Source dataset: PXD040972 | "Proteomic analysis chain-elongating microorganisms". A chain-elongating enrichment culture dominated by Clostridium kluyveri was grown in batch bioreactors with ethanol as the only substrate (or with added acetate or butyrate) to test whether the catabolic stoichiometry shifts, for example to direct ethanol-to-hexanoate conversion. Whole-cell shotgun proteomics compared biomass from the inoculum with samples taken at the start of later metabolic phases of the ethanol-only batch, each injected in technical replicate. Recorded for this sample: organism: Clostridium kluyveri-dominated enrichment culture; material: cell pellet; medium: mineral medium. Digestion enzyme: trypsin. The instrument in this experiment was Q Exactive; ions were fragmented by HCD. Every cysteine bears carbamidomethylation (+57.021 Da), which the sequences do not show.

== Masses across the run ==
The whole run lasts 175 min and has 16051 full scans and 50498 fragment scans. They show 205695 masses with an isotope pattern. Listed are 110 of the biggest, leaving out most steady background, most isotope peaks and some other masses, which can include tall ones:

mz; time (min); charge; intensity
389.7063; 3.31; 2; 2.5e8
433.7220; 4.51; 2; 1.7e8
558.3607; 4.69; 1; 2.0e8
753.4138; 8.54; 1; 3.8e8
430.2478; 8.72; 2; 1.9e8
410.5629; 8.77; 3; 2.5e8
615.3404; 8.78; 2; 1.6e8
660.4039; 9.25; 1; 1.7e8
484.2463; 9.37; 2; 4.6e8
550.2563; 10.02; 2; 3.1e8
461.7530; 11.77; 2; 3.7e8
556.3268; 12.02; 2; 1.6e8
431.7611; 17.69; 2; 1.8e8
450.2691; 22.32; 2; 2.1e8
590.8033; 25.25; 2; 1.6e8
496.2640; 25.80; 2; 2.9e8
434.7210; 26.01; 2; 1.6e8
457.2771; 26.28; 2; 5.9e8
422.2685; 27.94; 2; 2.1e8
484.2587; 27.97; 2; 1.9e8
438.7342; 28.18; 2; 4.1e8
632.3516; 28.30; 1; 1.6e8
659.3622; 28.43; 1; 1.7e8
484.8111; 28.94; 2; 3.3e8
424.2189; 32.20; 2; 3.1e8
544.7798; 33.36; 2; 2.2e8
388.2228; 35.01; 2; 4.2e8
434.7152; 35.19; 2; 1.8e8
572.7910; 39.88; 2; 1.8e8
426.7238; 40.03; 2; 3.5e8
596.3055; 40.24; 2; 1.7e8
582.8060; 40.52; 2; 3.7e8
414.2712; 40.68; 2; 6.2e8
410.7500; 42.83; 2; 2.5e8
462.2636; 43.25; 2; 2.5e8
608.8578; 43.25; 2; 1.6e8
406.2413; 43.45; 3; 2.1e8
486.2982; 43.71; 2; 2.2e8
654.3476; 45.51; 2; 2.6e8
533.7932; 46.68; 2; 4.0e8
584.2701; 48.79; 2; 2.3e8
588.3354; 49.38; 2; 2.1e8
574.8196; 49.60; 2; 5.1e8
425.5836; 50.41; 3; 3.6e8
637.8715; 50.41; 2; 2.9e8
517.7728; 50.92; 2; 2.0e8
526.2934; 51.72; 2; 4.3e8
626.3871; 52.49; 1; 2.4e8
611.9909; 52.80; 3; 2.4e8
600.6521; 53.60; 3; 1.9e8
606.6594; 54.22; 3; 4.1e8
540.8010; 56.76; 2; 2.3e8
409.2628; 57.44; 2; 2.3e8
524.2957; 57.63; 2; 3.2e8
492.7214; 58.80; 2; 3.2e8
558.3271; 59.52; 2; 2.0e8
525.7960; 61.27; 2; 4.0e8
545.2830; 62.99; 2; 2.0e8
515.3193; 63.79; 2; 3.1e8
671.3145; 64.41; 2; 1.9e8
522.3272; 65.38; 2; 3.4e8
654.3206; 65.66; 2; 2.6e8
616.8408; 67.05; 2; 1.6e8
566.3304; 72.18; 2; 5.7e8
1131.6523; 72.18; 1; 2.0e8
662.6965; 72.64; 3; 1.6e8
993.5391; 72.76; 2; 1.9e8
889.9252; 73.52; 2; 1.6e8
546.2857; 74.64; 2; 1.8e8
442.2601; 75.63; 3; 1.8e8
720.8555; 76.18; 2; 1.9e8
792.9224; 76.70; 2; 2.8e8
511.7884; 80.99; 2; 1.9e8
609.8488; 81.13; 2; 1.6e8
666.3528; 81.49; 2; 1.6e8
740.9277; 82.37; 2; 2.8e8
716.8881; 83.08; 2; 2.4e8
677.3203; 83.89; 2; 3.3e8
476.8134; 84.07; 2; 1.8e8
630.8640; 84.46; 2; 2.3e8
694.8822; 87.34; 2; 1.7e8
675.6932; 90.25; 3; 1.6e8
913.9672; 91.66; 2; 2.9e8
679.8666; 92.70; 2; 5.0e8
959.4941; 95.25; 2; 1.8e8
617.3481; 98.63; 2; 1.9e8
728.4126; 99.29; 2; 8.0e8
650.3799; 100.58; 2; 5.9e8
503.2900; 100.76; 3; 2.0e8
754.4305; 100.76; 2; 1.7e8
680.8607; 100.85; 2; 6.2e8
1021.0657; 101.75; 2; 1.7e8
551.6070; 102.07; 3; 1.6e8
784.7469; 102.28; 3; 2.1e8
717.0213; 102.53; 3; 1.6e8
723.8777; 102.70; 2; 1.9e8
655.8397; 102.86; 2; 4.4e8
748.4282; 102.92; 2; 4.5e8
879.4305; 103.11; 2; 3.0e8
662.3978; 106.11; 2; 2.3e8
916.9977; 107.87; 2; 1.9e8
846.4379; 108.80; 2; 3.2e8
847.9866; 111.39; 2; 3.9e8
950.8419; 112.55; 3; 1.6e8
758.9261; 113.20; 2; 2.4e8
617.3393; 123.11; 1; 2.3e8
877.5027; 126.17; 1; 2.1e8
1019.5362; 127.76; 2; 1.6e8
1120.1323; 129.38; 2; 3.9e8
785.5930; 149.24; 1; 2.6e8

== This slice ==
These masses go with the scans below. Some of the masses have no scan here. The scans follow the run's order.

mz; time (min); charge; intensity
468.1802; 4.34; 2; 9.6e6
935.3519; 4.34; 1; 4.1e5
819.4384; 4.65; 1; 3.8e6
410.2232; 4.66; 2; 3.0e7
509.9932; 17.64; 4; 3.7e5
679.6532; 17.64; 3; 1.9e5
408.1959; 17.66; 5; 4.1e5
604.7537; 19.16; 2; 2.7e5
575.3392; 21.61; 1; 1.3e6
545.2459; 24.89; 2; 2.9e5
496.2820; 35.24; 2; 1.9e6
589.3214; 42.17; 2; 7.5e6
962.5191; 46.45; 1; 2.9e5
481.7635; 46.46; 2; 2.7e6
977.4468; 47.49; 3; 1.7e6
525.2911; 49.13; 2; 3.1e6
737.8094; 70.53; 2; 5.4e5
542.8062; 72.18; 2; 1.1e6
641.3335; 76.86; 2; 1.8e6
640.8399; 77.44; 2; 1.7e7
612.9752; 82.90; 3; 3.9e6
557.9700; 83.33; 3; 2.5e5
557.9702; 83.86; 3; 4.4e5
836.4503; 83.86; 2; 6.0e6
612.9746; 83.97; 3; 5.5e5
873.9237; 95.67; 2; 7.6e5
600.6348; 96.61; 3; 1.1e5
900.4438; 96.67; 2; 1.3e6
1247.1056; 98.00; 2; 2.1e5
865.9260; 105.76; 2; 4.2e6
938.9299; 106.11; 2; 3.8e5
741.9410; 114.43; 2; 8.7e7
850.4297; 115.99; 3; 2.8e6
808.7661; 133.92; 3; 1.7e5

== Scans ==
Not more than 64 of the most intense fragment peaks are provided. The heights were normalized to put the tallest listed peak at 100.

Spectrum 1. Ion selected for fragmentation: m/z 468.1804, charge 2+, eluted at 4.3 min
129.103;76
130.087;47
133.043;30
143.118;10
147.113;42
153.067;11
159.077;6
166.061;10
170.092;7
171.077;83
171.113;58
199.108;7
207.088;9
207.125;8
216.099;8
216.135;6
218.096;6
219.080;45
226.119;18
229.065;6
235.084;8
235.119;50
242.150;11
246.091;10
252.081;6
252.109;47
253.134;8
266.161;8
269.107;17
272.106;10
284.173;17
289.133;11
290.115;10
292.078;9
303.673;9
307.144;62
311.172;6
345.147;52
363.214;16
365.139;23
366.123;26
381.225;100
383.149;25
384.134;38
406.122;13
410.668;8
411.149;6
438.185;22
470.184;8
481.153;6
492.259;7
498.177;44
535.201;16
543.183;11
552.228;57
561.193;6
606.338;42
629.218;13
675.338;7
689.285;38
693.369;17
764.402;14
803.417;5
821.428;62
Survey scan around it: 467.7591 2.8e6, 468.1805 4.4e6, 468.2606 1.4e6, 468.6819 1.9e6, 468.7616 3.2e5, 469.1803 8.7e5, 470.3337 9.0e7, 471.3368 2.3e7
Rank 1: DMHNMCK
Assignment confidence: 99%
Runners-up: n/a
Peak annotations: 129.103 is y1-H2O | 307.144 is y2 | 552.228 is y4 | 345.147 is y5++ | 130.087 is y1-NH3 | 219.080 is a2 | 498.177 is b4 | 147.113 is y1 | 689.285 is y5 | 384.134 is b3 | 133.043 is Imm-C(cam) | 366.123 is b3-H2O | 383.149 is internal MHN | 438.185 is y3 | 535.201 is y4-NH3 | 629.218 is b5 | 406.122 is internal NMC | 543.183 is internal HNMC | 289.133 is y2-H2O | 290.115 is y2-NH3 | 410.668 is y6++ | 470.184 is a4 | 481.153 is b4-NH3 | 229.065 is b2-H2O
Probably mixed in: IGASPQPHK/2 at m/z 467.76, with 171.113 is b2 | 242.150 is b3 | 284.173 is y2 | 381.225 is y3 | 606.338 is y5 | 693.369 is y6 | 764.402 is y7 | 821.428 is y8

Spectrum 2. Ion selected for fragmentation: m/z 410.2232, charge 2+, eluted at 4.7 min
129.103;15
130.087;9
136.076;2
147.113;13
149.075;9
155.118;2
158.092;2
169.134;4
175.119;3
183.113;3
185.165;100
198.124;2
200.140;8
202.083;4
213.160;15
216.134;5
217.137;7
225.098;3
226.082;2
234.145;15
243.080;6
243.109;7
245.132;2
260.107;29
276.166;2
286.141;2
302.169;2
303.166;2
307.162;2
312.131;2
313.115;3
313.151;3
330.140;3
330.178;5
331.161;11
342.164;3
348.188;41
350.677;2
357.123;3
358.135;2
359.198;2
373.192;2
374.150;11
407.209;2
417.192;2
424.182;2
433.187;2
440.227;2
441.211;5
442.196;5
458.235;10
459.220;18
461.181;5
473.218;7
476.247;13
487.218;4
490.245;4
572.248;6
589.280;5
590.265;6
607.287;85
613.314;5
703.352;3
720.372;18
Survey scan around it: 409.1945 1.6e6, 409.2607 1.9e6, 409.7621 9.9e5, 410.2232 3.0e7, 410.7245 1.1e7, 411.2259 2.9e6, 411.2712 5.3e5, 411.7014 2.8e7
Rank 1: VIMQNSK
Assignment confidence: 99%
Runners-up: n/a
Peak annotations: 185.165 is a2 | 607.287 is y5 | 348.188 is y3 | 260.107 is internal MQ | 459.220 is y4-NH3 | 720.372 is y6 | 234.145 is y2 | 213.160 is b2 | 129.103 is y1-H2O | 147.113 is y1 | 476.247 is y4 | 374.150 is internal MQN | 331.161 is y3-NH3 | 458.235 is y4-H2O | 130.087 is y1-NH3 | 217.137 is internal IM-CO | 243.109 is internal QN | 590.265 is y5-NH3 | 461.181 is internal MQNS | 330.178 is y3-H2O | 216.134 is y2-H2O | 589.280 is y5-H2O | 202.083 is internal NS | 330.140 is internal QNS | 703.352 is y6-NH3 | 312.131 is internal QNS-H2O | 245.132 is internal IM | 373.192 is internal IMQ

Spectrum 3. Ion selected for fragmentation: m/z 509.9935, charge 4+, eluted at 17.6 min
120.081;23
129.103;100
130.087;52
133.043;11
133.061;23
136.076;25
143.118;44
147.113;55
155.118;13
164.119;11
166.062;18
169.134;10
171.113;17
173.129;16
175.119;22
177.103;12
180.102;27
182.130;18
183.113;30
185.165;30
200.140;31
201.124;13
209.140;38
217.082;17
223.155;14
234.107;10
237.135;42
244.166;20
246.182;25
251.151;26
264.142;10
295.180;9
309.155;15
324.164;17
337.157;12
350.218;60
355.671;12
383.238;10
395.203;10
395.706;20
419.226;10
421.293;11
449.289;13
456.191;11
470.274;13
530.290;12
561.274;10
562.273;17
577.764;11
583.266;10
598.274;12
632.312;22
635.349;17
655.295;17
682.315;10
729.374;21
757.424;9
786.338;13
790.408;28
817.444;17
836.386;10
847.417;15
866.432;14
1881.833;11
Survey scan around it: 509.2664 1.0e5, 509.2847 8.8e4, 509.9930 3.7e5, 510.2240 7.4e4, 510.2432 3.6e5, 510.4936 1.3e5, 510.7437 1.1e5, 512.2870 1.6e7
Rank 1: VIHVEGM[Oxidation]TCQHCVSHVK
Assignment confidence: 98%
Runners-up: n/a
Peak annotations: 129.103 is y1-H2O | 350.218 is b3 | 147.113 is y1 | 130.087 is y1-NH3 | 185.165 is a2 | 246.182 is y2 | 729.374 is y6 | 635.349 is b6 | 866.432 is y7 | 470.274 is y4 | 449.289 is b4 | 421.293 is a4 | 133.043 is Imm-C(cam) | 577.764 is y9++ | 383.238 is y3

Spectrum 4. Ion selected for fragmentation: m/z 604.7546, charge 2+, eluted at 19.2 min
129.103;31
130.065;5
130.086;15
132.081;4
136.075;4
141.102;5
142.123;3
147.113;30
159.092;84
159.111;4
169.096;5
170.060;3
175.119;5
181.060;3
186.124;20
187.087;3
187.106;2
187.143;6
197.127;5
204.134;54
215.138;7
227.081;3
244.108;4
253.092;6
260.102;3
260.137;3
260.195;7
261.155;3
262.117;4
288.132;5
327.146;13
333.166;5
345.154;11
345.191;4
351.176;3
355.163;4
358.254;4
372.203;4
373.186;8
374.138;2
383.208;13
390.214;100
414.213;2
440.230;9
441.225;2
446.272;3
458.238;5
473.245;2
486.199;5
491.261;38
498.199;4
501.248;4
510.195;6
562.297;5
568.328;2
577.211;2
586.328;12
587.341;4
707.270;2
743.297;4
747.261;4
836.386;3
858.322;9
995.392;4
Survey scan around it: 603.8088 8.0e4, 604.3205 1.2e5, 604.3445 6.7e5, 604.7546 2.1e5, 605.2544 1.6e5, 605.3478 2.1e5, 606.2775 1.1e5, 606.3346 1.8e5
Rank 1: unidentified

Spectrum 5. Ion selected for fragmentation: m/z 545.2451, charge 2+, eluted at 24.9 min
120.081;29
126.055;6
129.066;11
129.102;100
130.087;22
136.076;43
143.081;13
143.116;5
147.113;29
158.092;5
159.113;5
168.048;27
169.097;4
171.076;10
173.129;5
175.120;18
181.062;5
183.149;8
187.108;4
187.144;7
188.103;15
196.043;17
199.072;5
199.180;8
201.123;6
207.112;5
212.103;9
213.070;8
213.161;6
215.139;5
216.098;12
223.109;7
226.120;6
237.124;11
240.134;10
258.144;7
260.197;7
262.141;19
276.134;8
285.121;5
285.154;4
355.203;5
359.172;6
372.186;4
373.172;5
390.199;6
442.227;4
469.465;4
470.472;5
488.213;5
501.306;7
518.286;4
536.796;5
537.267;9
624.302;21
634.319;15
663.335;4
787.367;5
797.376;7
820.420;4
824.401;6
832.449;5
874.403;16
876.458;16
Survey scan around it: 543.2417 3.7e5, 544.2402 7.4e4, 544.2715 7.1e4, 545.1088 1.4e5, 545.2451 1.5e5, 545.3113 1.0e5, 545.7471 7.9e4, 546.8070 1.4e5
Rank 1: NTSYSFQDK
Assignment confidence: 99%
Runners-up: n/a
Peak annotations: 129.102 is y1-H2O | 136.076 is Imm-Y | 147.113 is y1 | 120.081 is Imm-F | 130.087 is y1-NH3 | 624.302 is y5 | 262.141 is y2 | 874.403 is y7 | 188.103 is a2 | 216.098 is b2 | 537.267 is y4 | 390.199 is y3 | 373.172 is y3-NH3 | 199.072 is b2-NH3 | 285.121 is b3-H2O | 787.367 is y6 | 372.186 is y3-H2O

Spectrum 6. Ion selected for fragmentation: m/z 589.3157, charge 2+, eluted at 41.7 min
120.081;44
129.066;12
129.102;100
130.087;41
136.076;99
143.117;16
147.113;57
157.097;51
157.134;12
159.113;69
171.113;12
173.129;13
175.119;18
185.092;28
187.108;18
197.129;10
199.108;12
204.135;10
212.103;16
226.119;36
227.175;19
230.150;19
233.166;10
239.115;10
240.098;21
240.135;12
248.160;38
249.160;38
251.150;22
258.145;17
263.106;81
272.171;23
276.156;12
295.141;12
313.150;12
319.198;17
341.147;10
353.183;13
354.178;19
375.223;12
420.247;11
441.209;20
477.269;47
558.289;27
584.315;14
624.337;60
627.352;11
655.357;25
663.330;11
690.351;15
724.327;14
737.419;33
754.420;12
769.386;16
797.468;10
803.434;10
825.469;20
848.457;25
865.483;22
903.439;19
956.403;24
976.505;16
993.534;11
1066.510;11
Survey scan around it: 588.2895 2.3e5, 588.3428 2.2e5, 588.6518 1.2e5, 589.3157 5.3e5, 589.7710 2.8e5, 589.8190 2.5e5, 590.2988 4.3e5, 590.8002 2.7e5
Rank 1: SPQQIFGTATK
Assignment confidence: 99%
Runners-up: n/a
Peak annotations: 129.102 is y1-H2O | 624.337 is y6 | 147.113 is y1 | 157.097 is a2 | 477.269 is y5 | 120.081 is Imm-F | 130.087 is y1-NH3 | 248.160 is y2 | 737.419 is y7 | 185.092 is b2 | 848.457 is y8-NH3 | 865.483 is y8 | 441.209 is b4 | 354.178 is internal PQQ | 230.150 is y2-H2O | 319.198 is y3 | 976.505 is y9-NH3 | 313.150 is b3 | 295.141 is b3-H2O | 420.247 is y4 | 993.534 is y9

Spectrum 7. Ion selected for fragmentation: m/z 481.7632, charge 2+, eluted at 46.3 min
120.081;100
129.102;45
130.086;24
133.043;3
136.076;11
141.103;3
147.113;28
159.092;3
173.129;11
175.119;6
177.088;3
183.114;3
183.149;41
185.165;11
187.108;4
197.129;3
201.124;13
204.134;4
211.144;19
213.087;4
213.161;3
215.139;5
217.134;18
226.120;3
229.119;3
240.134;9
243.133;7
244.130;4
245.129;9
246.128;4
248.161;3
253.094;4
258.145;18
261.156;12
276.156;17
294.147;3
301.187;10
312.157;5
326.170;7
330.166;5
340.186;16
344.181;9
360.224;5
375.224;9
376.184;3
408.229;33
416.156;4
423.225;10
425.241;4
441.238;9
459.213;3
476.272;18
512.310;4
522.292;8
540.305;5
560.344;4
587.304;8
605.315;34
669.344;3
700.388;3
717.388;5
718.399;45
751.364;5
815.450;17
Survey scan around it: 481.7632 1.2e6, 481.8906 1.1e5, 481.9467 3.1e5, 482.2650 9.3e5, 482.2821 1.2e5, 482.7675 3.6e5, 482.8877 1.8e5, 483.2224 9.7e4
Rank 1: FPLETVEK
Assignment confidence: 99%
Runners-up: n/a
Peak annotations: 120.081 is Imm-F | 129.102 is y1-H2O | 718.399 is y6 | 183.149 is internal PL-CO | 605.315 is y5 | 408.229 is y7++ | 147.113 is y1 | 130.086 is y1-NH3 | 211.144 is internal PL | 476.272 is y4 | 258.145 is y2-H2O | 217.134 is a2 | 276.156 is y2 | 815.450 is y7 | 340.186 is internal PLE | 201.124 is internal TV | 173.129 is internal TV-CO | 375.224 is y3 | 441.238 is internal PLET | 344.181 is internal LET | 245.129 is b2 | 587.304 is y5-H2O | 326.170 is internal LET-H2O | 243.133 is internal LE | 540.305 is internal PLETV | 312.157 is internal ETV-H2O | 330.166 is internal ETV | 215.139 is internal LE-CO | 229.119 is internal VE | 669.344 is internal PLETVE | 183.114 is internal TV-H2O | 459.213 is internal ETVE | 700.388 is y6-H2O

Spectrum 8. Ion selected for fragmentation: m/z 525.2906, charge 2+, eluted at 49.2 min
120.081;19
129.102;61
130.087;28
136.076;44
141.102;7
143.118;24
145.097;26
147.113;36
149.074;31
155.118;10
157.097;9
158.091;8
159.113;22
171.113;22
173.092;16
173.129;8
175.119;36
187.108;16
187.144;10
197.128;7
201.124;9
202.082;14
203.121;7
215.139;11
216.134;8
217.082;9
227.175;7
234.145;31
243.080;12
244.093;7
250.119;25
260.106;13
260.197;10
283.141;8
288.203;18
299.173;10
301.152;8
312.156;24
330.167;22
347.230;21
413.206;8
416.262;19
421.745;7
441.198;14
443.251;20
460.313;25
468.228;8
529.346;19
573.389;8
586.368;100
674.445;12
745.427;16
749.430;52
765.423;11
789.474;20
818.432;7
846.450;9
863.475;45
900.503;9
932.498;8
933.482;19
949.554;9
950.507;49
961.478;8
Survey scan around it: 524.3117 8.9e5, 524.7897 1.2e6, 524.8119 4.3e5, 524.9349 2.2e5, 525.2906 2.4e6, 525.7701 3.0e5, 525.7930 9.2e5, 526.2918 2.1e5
Rank 1: VSNYGLQLR
Assignment confidence: 99%
Runners-up: n/a
Peak annotations: 586.368 is y5 | 749.430 is y6 | 950.507 is y8 | 863.475 is y7 | 136.076 is Imm-Y | 175.119 is y1 | 159.113 is a2 | 933.482 is y8-NH3 | 416.262 is y3 | 529.346 is y4 | 288.203 is y2 | 187.108 is b2 | 299.173 is internal GLQ | 846.450 is y7-NH3 | 158.091 is y1-NH3 | 932.498 is y8-H2O | 283.141 is b3-H2O | 301.152 is b3

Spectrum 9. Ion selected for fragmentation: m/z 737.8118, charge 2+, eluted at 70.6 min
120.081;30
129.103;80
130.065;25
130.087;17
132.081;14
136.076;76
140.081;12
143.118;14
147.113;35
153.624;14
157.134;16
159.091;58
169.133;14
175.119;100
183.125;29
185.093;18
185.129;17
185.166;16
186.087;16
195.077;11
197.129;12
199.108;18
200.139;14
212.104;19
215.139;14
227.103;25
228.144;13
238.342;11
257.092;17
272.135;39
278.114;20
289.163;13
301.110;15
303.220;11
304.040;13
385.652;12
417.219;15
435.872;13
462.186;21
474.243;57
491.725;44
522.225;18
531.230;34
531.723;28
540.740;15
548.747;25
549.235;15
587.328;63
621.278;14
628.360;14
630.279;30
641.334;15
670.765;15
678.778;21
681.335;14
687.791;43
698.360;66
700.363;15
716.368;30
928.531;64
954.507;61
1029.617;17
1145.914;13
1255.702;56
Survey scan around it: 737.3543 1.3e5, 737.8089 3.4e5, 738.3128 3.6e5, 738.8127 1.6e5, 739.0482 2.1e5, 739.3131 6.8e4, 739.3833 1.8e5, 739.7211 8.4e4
Rank 1: unknown

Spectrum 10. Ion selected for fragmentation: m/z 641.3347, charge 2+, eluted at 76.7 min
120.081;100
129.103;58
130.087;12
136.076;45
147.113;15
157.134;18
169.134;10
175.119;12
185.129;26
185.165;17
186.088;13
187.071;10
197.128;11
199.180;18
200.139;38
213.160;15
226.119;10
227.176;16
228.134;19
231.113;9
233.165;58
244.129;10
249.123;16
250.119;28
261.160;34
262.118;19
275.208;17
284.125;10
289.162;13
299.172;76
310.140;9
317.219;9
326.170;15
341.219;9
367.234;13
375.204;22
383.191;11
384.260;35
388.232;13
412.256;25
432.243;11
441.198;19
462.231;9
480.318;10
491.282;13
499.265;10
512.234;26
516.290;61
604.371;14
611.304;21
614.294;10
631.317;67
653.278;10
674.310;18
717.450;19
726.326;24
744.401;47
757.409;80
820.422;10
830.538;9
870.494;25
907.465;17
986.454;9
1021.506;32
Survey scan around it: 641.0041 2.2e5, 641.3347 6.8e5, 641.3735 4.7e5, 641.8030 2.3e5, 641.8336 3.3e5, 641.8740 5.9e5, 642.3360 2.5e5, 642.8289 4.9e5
Rank 1: LFNYLN[Deamidated]QVGGR
Assignment confidence: 99%
Runners-up: n/a
Peak annotations: 120.081 is Imm-F | 631.317 is y6 | 516.290 is y5 | 233.165 is a2 | 744.401 is y7 | 136.076 is Imm-Y | 261.160 is b2 | 1021.506 is y9 | 375.204 is b3 | 907.465 is y8 | 289.162 is y3 | 388.232 is y4 | 175.119 is y1 | 499.265 is y5-NH3 | 614.294 is y6-NH3

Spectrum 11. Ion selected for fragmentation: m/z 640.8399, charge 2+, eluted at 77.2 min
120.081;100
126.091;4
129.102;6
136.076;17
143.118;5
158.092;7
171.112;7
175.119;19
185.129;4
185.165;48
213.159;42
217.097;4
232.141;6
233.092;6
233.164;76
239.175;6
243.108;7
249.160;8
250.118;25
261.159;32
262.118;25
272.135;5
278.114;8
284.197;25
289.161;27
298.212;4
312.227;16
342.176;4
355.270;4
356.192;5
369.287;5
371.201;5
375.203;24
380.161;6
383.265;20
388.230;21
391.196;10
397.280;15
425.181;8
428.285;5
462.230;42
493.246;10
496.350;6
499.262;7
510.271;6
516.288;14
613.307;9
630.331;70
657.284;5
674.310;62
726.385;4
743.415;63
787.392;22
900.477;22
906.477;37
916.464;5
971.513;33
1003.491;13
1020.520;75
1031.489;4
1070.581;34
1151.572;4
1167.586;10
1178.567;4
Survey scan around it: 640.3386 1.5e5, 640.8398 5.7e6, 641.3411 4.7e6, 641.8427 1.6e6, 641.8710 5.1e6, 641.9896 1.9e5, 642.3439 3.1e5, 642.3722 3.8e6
Against scan 10, the neutral mass is about 0.99 Da lighter. Shared peaks include scan 10's b2, b3, y1, y3, y4 and y5. Moved by the same mass: that scan's y6 to 630.331, y7 to 743.415, y8 to 906.477, y9 to 1020.520.
Rank 1: LFNYLNQVGGR
Assignment confidence: 99%
Runners-up: n/a
Peak annotations: 120.081 is Imm-F | 233.164 is a2 | 1020.520 is y9 | 630.331 is y6 | 743.415 is y7 | 906.477 is y8 | 261.159 is b2 | 289.161 is y3 | 250.118 is internal NY-CO | 262.118 is internal FN | 375.203 is b3 | 388.230 is y4 | 175.119 is y1 | 136.076 is Imm-Y | 516.288 is y5 | 1003.491 is y9-NH3 | 391.196 is internal NYL | 1167.586 is y10 | 613.307 is y6-NH3 | 278.114 is internal NY | 425.181 is internal FNY | 499.262 is y5-NH3 | 158.092 is y1-NH3 | 243.108 is internal NQ | 232.141 is y2 | 371.201 is y4-NH3 | 272.135 is y3-NH3 | 356.192 is internal LNQ | 342.176 is internal NQV | 726.385 is y7-NH3

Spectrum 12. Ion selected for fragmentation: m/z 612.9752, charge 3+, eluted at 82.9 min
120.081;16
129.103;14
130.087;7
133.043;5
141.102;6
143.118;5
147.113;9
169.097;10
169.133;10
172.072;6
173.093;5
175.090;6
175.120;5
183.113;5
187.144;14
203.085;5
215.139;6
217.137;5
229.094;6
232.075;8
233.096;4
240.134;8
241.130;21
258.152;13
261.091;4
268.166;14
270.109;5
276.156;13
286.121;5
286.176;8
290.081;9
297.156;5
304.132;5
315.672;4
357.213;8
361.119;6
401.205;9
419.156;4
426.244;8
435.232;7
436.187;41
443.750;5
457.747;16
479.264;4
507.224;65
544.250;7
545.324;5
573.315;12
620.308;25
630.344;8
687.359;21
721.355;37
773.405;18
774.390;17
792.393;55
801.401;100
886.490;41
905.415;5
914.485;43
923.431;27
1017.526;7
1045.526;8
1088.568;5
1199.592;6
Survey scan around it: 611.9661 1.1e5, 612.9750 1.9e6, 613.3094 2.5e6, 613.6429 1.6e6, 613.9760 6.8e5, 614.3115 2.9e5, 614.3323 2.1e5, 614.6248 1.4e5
Rank 1: TRPAFGGNLMATIACEK
Assignment confidence: 99%
Runners-up: n/a
Peak annotations: 801.401 is b8 | 507.224 is y4 | 792.393 is y7 | 914.485 is b9 | 436.187 is y3 | 886.490 is a9 | 721.355 is y6 | 923.431 is y8 | 620.308 is y5 | 687.359 is b7 | 241.130 is b2-NH3 | 773.405 is a8 | 774.390 is y7-H2O | 457.747 is b9++ | 120.081 is Imm-F | 187.144 is internal TI-CO | 129.103 is y1-H2O | 268.166 is internal ATI-H2O | 276.156 is y2 | 573.315 is b5 | 169.097 is internal PA | 147.113 is y1 | 401.205 is b8++ | 290.081 is internal CE | 232.075 is internal AC | 357.213 is internal ATIA | 286.176 is internal ATI | 426.244 is b4 | 1045.526 is b10 | 544.250 is internal PAFGGN | 1017.526 is a10 | 130.087 is y1-NH3 | 141.102 is internal PA-CO | 215.139 is internal TI | 361.119 is internal ACE | 229.094 is internal GGN | 175.090 is internal MA-CO | 1199.592 is b12-H2O | 172.072 is internal GN | 286.121 is internal MAT-H2O | 133.043 is Imm-C(cam) | 203.085 is internal MA | 304.132 is internal MAT | 545.324 is a5 | 173.093 is internal AT | 905.415 is y8-H2O | 419.156 is y3-NH3 | 315.672 is b6++

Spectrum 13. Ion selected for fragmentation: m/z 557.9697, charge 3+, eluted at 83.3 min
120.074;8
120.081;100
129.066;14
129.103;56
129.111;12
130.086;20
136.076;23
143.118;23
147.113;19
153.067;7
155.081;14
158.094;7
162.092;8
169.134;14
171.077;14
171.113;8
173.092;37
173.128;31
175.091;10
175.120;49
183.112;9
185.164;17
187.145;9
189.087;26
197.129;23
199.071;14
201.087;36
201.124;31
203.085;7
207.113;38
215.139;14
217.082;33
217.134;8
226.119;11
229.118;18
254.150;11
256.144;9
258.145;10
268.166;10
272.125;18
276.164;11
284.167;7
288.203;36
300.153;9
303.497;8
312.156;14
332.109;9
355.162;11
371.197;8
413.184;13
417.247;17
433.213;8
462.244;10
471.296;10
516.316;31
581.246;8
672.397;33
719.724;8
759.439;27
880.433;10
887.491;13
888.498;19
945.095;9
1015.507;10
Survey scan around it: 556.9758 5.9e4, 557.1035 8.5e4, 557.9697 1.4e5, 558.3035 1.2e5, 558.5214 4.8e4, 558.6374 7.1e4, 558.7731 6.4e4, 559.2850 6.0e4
Rank 1: AEAVEATLQSGVVEIR
Assignment confidence: 99%
Runners-up: n/a
Peak annotations: 175.120 is y1 | 173.092 is a2 | 201.087 is b2 | 288.203 is y2 | 516.316 is y4 | 759.439 is y7 | 272.125 is b3 | 417.247 is y3 | 887.491 is y8 | 371.197 is b4 | 158.094 is y1-NH3

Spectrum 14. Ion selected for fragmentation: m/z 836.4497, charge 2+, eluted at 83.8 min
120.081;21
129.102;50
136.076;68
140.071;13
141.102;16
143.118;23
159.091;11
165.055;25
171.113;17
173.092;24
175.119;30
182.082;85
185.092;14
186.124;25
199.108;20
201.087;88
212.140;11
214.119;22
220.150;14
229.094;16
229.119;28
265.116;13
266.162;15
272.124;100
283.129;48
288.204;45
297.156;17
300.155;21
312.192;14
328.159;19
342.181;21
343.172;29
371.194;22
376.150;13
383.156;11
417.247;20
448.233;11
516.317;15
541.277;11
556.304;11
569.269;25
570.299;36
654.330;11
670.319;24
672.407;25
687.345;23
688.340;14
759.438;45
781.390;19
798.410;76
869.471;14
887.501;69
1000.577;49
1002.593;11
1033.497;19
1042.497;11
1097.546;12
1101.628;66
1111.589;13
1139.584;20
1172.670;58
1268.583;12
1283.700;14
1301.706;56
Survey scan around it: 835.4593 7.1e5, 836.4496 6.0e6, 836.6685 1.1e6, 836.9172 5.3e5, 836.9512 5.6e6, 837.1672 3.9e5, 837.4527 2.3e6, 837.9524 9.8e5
Same neutral mass as scan 13, in a different charge state. Recurring here: that scan's b3, b4, y1, y2, y3, y4, y7 and y8.
Rank 1: AEAVEATLQSGVVEIR
Assignment confidence: 99%
Runners-up: n/a
Peak annotations: 272.124 is b3 | 201.087 is b2 | 887.501 is y8 | 1101.628 is y10 | 1172.670 is y11 | 1301.706 is y12 | 1000.577 is y9 | 288.204 is y2 | 759.438 is y7 | 175.119 is y1 | 229.119 is internal VE | 672.407 is y6 | 173.092 is a2 | 143.118 is internal AV-CO | 371.194 is b4 | 300.155 is internal EAV | 417.247 is y3 | 171.113 is internal AV | 516.317 is y4 | 1283.700 is y12-H2O

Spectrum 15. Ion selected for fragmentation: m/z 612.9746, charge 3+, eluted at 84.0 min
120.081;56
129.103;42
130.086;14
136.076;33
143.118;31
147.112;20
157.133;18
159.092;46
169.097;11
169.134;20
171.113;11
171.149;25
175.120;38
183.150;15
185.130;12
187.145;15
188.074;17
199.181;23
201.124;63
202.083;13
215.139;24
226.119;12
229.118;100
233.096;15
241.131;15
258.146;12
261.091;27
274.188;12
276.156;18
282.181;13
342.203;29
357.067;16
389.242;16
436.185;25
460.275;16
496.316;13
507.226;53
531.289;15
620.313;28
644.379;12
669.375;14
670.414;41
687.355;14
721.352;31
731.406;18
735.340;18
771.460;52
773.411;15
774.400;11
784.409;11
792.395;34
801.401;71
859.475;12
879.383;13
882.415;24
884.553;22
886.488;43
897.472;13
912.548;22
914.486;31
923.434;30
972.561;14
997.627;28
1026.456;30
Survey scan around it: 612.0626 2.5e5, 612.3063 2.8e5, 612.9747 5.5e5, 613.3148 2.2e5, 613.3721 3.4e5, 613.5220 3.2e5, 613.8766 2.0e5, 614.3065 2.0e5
Same precursor as scan 12. Shared peaks include scan 12's y1, y2, y3, y4, y5, y6, y7 and y8.
Rank 1: TRPAFGGNLMATIACEK
Assignment confidence: 99%
Runners-up: n/a
Peak annotations: 801.401 is b8 | 120.081 is Imm-F | 507.226 is y4 | 886.488 is a9 | 129.103 is y1-H2O | 792.395 is y7 | 721.352 is y6 | 914.486 is b9 | 923.434 is y8 | 620.313 is y5 | 436.185 is y3 | 147.112 is y1 | 276.156 is y2 | 241.131 is b2-NH3 | 773.411 is a8 | 130.086 is y1-NH3 | 687.355 is b7 | 897.472 is b9-NH3 | 258.146 is y2-H2O

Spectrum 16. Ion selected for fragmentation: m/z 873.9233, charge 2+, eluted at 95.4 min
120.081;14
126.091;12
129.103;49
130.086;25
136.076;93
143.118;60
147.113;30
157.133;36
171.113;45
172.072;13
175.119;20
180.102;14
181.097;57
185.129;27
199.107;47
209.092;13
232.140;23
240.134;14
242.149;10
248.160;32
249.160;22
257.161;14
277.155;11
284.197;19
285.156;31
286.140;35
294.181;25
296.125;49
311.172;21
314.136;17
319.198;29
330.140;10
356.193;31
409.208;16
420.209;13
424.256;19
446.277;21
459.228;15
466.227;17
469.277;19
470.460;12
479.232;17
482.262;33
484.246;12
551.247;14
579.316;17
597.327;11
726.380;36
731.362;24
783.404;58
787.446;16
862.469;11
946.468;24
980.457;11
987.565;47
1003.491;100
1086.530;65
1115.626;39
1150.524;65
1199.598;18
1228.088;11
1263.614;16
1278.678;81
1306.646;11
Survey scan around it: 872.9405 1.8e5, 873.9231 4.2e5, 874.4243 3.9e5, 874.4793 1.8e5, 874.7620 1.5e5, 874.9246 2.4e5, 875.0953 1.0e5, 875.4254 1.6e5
Rank 1: GLDPTIM[Oxidation]GYGPFYATK
Assignment confidence: 99%
Runners-up: n/a
Peak annotations: 1003.491 is y9 | 136.076 is Imm-Y | 1086.530 is y10-CH4SO | 1150.524 is y10 | 143.118 is a2 | 783.404 is y7 | 181.097 is internal PT-H2O | 129.103 is y1-H2O | 296.125 is internal DPT-H2O | 199.107 is internal PT | 171.113 is b2 | 726.380 is y6 | 286.140 is b3 | 482.262 is y4 | 248.160 is y2 | 147.113 is y1 | 319.198 is y3 | 130.086 is y1-NH3 | 946.468 is y8 | 731.362 is y13++ | 466.227 is b5-H2O | 314.136 is internal DPT | 579.316 is b6-H2O | 479.232 is internal PFYA | 1263.614 is y11 | 459.228 is internal PTIM[Oxidation] | 120.081 is Imm-F | 484.246 is b5 | 597.327 is b6
Probably mixed in: AIGNIYQISNQVTLGR/2 at m/z 873.98, with 175.119 is y1 | 185.129 is b2 | 232.140 is y2 | 242.149 is b3 | 356.193 is b4 | 469.277 is b5 | 787.446 is y7 | 987.565 is y9 | 1278.678 is y11

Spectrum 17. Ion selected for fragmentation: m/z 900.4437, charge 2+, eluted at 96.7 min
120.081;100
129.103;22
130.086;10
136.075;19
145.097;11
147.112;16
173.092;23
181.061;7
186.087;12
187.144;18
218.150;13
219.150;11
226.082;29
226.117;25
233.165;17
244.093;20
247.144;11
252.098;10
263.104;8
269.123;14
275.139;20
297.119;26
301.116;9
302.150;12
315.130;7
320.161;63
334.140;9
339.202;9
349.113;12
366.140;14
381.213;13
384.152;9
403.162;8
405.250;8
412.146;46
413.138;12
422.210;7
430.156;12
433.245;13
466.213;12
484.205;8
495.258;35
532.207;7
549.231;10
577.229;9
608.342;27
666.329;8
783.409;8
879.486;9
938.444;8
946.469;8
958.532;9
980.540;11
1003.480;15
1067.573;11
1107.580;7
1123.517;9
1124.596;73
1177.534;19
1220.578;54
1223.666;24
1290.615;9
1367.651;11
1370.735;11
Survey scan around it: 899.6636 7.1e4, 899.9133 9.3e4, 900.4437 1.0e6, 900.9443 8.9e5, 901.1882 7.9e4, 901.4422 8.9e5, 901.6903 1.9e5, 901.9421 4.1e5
Rank 1: ENADFVGSTSAIINYAK
Assignment confidence: 99%
Runners-up: n/a
Peak annotations: 120.081 is Imm-F | 1124.596 is y11 | 412.146 is b4-H2O | 495.258 is y4 | 226.082 is b2-H2O | 608.342 is y5 | 297.119 is b3-H2O | 1223.666 is y12 | 129.103 is y1-H2O | 244.093 is b2 | 136.075 is Imm-Y | 147.112 is y1 | 381.213 is y3 | 218.150 is y2 | 186.087 is internal NA | 430.156 is b4 | 1370.735 is y13 | 980.540 is y9 | 219.150 is internal FV-CO | 1067.573 is y10 | 247.144 is internal FV | 130.086 is y1-NH3 | 549.231 is a5 | 879.486 is y8 | 334.140 is internal ADF | 301.116 is internal NAD | 577.229 is b5 | 263.104 is internal DF | 315.130 is b3 | 1107.580 is y11-NH3

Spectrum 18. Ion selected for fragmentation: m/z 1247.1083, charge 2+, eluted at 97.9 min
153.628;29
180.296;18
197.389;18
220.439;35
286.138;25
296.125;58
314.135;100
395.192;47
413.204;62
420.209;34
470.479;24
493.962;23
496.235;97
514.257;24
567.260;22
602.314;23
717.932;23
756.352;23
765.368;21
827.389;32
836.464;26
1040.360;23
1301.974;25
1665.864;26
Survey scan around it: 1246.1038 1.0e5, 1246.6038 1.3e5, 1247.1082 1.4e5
Rank 1: unknown

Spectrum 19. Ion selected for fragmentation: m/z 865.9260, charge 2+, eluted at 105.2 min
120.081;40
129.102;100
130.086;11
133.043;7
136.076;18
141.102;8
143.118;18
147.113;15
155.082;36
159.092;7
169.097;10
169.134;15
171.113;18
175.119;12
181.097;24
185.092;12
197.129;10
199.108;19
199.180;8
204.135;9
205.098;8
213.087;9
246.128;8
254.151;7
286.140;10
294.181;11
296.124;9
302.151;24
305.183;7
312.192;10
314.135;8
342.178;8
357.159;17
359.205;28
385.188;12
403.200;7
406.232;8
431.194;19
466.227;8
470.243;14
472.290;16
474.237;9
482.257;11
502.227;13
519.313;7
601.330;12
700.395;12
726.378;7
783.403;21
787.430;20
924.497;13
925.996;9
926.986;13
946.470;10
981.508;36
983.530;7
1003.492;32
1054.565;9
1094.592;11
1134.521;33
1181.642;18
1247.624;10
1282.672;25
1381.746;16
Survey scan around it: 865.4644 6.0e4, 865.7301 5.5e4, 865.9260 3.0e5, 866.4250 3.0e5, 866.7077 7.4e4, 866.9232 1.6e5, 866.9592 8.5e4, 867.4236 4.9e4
Against scan 16, this peptide measures about 15.99 Da lighter. Recurring here: that scan's b2, b3, y1, y4, y6, y7, y8 and y9. Shifted by that mass: scan 16's y10 to 1134.521, y11 to 1247.624.
Rank 1: GLDPTIMGYGPFYATK
Assignment confidence: 99%
Runners-up: n/a
Peak annotations: 129.102 is y1-H2O | 120.081 is Imm-F | 1134.521 is y10 | 1003.492 is y9 | 302.151 is internal GPF | 783.403 is y7 | 143.118 is a2 | 171.113 is b2 | 136.076 is Imm-Y | 147.113 is y1 | 130.086 is y1-NH3 | 294.181 is internal PTI-H2O | 482.257 is y4 | 312.192 is internal PTI | 286.140 is b3 | 1247.624 is y11 | 946.470 is y8 | 296.124 is internal DPT-H2O | 466.227 is b5-H2O | 314.135 is internal DPT | 726.378 is y6 | 403.200 is internal TIMG

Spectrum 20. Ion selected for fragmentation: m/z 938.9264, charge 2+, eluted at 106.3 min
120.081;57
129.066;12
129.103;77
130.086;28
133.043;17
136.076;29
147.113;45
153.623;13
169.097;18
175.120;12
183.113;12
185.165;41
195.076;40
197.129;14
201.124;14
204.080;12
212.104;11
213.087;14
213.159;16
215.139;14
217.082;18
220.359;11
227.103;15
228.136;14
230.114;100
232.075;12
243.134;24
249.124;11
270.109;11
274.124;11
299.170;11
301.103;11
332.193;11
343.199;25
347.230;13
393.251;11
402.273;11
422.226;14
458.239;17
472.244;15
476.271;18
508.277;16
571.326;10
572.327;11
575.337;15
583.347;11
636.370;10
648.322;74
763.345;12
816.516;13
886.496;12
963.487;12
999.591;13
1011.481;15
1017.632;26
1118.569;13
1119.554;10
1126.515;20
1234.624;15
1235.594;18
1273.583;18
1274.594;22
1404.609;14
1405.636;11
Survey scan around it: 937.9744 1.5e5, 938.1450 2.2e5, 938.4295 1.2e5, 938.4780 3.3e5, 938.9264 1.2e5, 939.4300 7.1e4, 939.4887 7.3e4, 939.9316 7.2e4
Rank 1: TQLEMFDDMEKDFVK isolated at M+1
Assignment confidence: 99%
Runners-up: n/a
Peak annotations: 230.114 is b2 | 129.103 is y1-H2O | 120.081 is Imm-F | 147.113 is y1 | 130.086 is y1-NH3 | 343.199 is b3 | 1274.594 is y10 13C | 1126.515 is y9 | 1273.583 is y10 | 508.277 is y4 | 472.244 is b4 | 1011.481 is y8 | 213.087 is b2-NH3 | 1404.609 is y11 | 212.104 is b2-H2O | 393.251 is y3 | 636.370 is y5

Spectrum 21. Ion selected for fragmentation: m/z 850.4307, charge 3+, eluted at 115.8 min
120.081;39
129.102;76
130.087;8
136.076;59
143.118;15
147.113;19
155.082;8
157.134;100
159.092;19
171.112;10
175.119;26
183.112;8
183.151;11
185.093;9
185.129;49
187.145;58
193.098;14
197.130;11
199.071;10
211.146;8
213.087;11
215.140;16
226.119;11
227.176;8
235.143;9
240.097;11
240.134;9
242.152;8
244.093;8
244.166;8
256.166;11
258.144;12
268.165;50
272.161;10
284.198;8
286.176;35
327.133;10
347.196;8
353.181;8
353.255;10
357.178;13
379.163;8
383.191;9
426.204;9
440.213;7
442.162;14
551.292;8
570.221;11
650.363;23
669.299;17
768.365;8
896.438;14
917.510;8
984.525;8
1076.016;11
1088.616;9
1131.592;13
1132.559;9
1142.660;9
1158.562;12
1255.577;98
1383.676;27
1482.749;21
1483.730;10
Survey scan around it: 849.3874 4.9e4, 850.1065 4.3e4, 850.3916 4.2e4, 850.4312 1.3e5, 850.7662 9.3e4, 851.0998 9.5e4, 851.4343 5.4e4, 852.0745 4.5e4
Rank 1: AITLGADYYVVKPFDMDVFTQR
Assignment confidence: 99%
Runners-up: n/a
Peak annotations: 157.134 is a2 | 1255.577 is y10 | 136.076 is Imm-Y | 187.145 is internal IT-CO | 268.165 is b3-H2O | 185.129 is b2 | 120.081 is Imm-F | 286.176 is b3 | 1383.676 is y11 | 175.119 is y1 | 650.363 is y5 | 1482.749 is y12 | 215.140 is internal IT | 143.118 is internal LG-CO | 896.438 is y7 | 442.162 is internal DYY | 357.178 is internal LGAD | 197.130 is internal IT-H2O | 1076.016 is y18++ | 327.133 is internal YY | 171.112 is internal LG | 272.161 is internal TLG | 426.204 is internal YYV | 1132.559 is y19++ | 242.152 is internal LGA | 244.093 is internal GAD | 551.292 is y4

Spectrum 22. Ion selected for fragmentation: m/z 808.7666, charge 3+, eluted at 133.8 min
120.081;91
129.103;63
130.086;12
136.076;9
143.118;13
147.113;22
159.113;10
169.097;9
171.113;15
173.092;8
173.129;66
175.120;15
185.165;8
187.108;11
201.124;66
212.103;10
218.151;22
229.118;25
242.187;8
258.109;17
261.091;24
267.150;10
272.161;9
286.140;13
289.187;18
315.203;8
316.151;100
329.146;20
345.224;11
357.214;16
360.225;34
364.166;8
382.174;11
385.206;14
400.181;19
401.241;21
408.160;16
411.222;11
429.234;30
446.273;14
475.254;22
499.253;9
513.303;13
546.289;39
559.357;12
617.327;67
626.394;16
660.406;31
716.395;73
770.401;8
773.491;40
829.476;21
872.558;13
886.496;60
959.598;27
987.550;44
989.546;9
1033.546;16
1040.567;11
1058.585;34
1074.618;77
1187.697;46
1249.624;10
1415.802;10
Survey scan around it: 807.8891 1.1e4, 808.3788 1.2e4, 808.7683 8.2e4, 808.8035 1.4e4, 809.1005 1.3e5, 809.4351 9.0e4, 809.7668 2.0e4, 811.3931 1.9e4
Rank 1: LKDLGVMEFFSVATGIVAADAAAK
Assignment confidence: 99%
Runners-up: n/a
Peak annotations: 120.081 is Imm-F | 716.395 is y8 | 617.327 is y7 | 201.124 is y2-NH3 | 129.103 is y1-H2O | 886.496 is y10 | 987.550 is y11 | 546.289 is y6 | 360.225 is y4 | 1058.585 is y12 | 229.118 is internal DL | 261.091 is internal ME | 475.254 is y5 | 147.113 is y1 | 218.151 is y2 | 829.476 is y9 | 329.146 is internal AADA | 289.187 is y3 | 258.109 is internal AAD | 626.394 is b6 | 357.214 is b3 | 408.160 is internal MEF | 1033.546 is b9 | 171.113 is internal LG | 385.206 is internal DLGV | 143.118 is internal LG-CO | 286.140 is internal DLG | 130.086 is y1-NH3 | 187.108 is internal SV | 1040.567 is y12-H2O | 382.174 is internal FFS | 1249.624 is b11-H2O | 159.113 is internal SV-CO | 169.097 is internal SV-H2O | 272.161 is y3-NH3 | 364.166 is internal FFS-H2O | 242.187 is b2 | 173.092 is internal AT

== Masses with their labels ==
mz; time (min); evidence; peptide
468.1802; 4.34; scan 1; DMHNMCK
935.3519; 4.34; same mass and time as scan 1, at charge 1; DMHNMCK
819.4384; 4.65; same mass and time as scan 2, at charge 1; VIMQNSK
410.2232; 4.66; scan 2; VIMQNSK
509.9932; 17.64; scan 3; VIHVEGM[Oxidation]TCQHCVSHVK
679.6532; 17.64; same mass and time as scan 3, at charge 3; VIHVEGM[Oxidation]TCQHCVSHVK
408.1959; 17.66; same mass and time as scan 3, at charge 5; VIHVEGM[Oxidation]TCQHCVSHVK
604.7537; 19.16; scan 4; unlabelled
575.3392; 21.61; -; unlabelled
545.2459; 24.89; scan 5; NTSYSFQDK
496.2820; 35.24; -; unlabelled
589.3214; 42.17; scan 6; SPQQIFGTATK
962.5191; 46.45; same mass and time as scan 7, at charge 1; FPLETVEK
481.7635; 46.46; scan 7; FPLETVEK
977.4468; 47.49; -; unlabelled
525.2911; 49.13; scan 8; VSNYGLQLR
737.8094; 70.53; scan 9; unlabelled
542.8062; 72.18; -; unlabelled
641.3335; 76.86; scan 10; LFNYLN[Deamidated]QVGGR
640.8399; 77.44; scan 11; LFNYLNQVGGR
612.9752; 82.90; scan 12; TRPAFGGNLMATIACEK
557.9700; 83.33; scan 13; AEAVEATLQSGVVEIR
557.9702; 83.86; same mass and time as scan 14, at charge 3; AEAVEATLQSGVVEIR
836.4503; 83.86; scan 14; AEAVEATLQSGVVEIR
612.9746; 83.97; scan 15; TRPAFGGNLMATIACEK
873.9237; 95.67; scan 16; GLDPTIM[Oxidation]GYGPFYATK
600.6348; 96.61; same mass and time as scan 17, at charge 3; ENADFVGSTSAIINYAK
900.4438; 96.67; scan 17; ENADFVGSTSAIINYAK
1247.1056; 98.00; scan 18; unlabelled
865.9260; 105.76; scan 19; GLDPTIMGYGPFYATK
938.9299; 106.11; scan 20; TQLEMFDDMEKDFVK isolated at M+1
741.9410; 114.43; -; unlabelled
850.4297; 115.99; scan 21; AITLGADYYVVKPFDMDVFTQR
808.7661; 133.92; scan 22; LKDLGVMEFFSVATGIVAADAAAK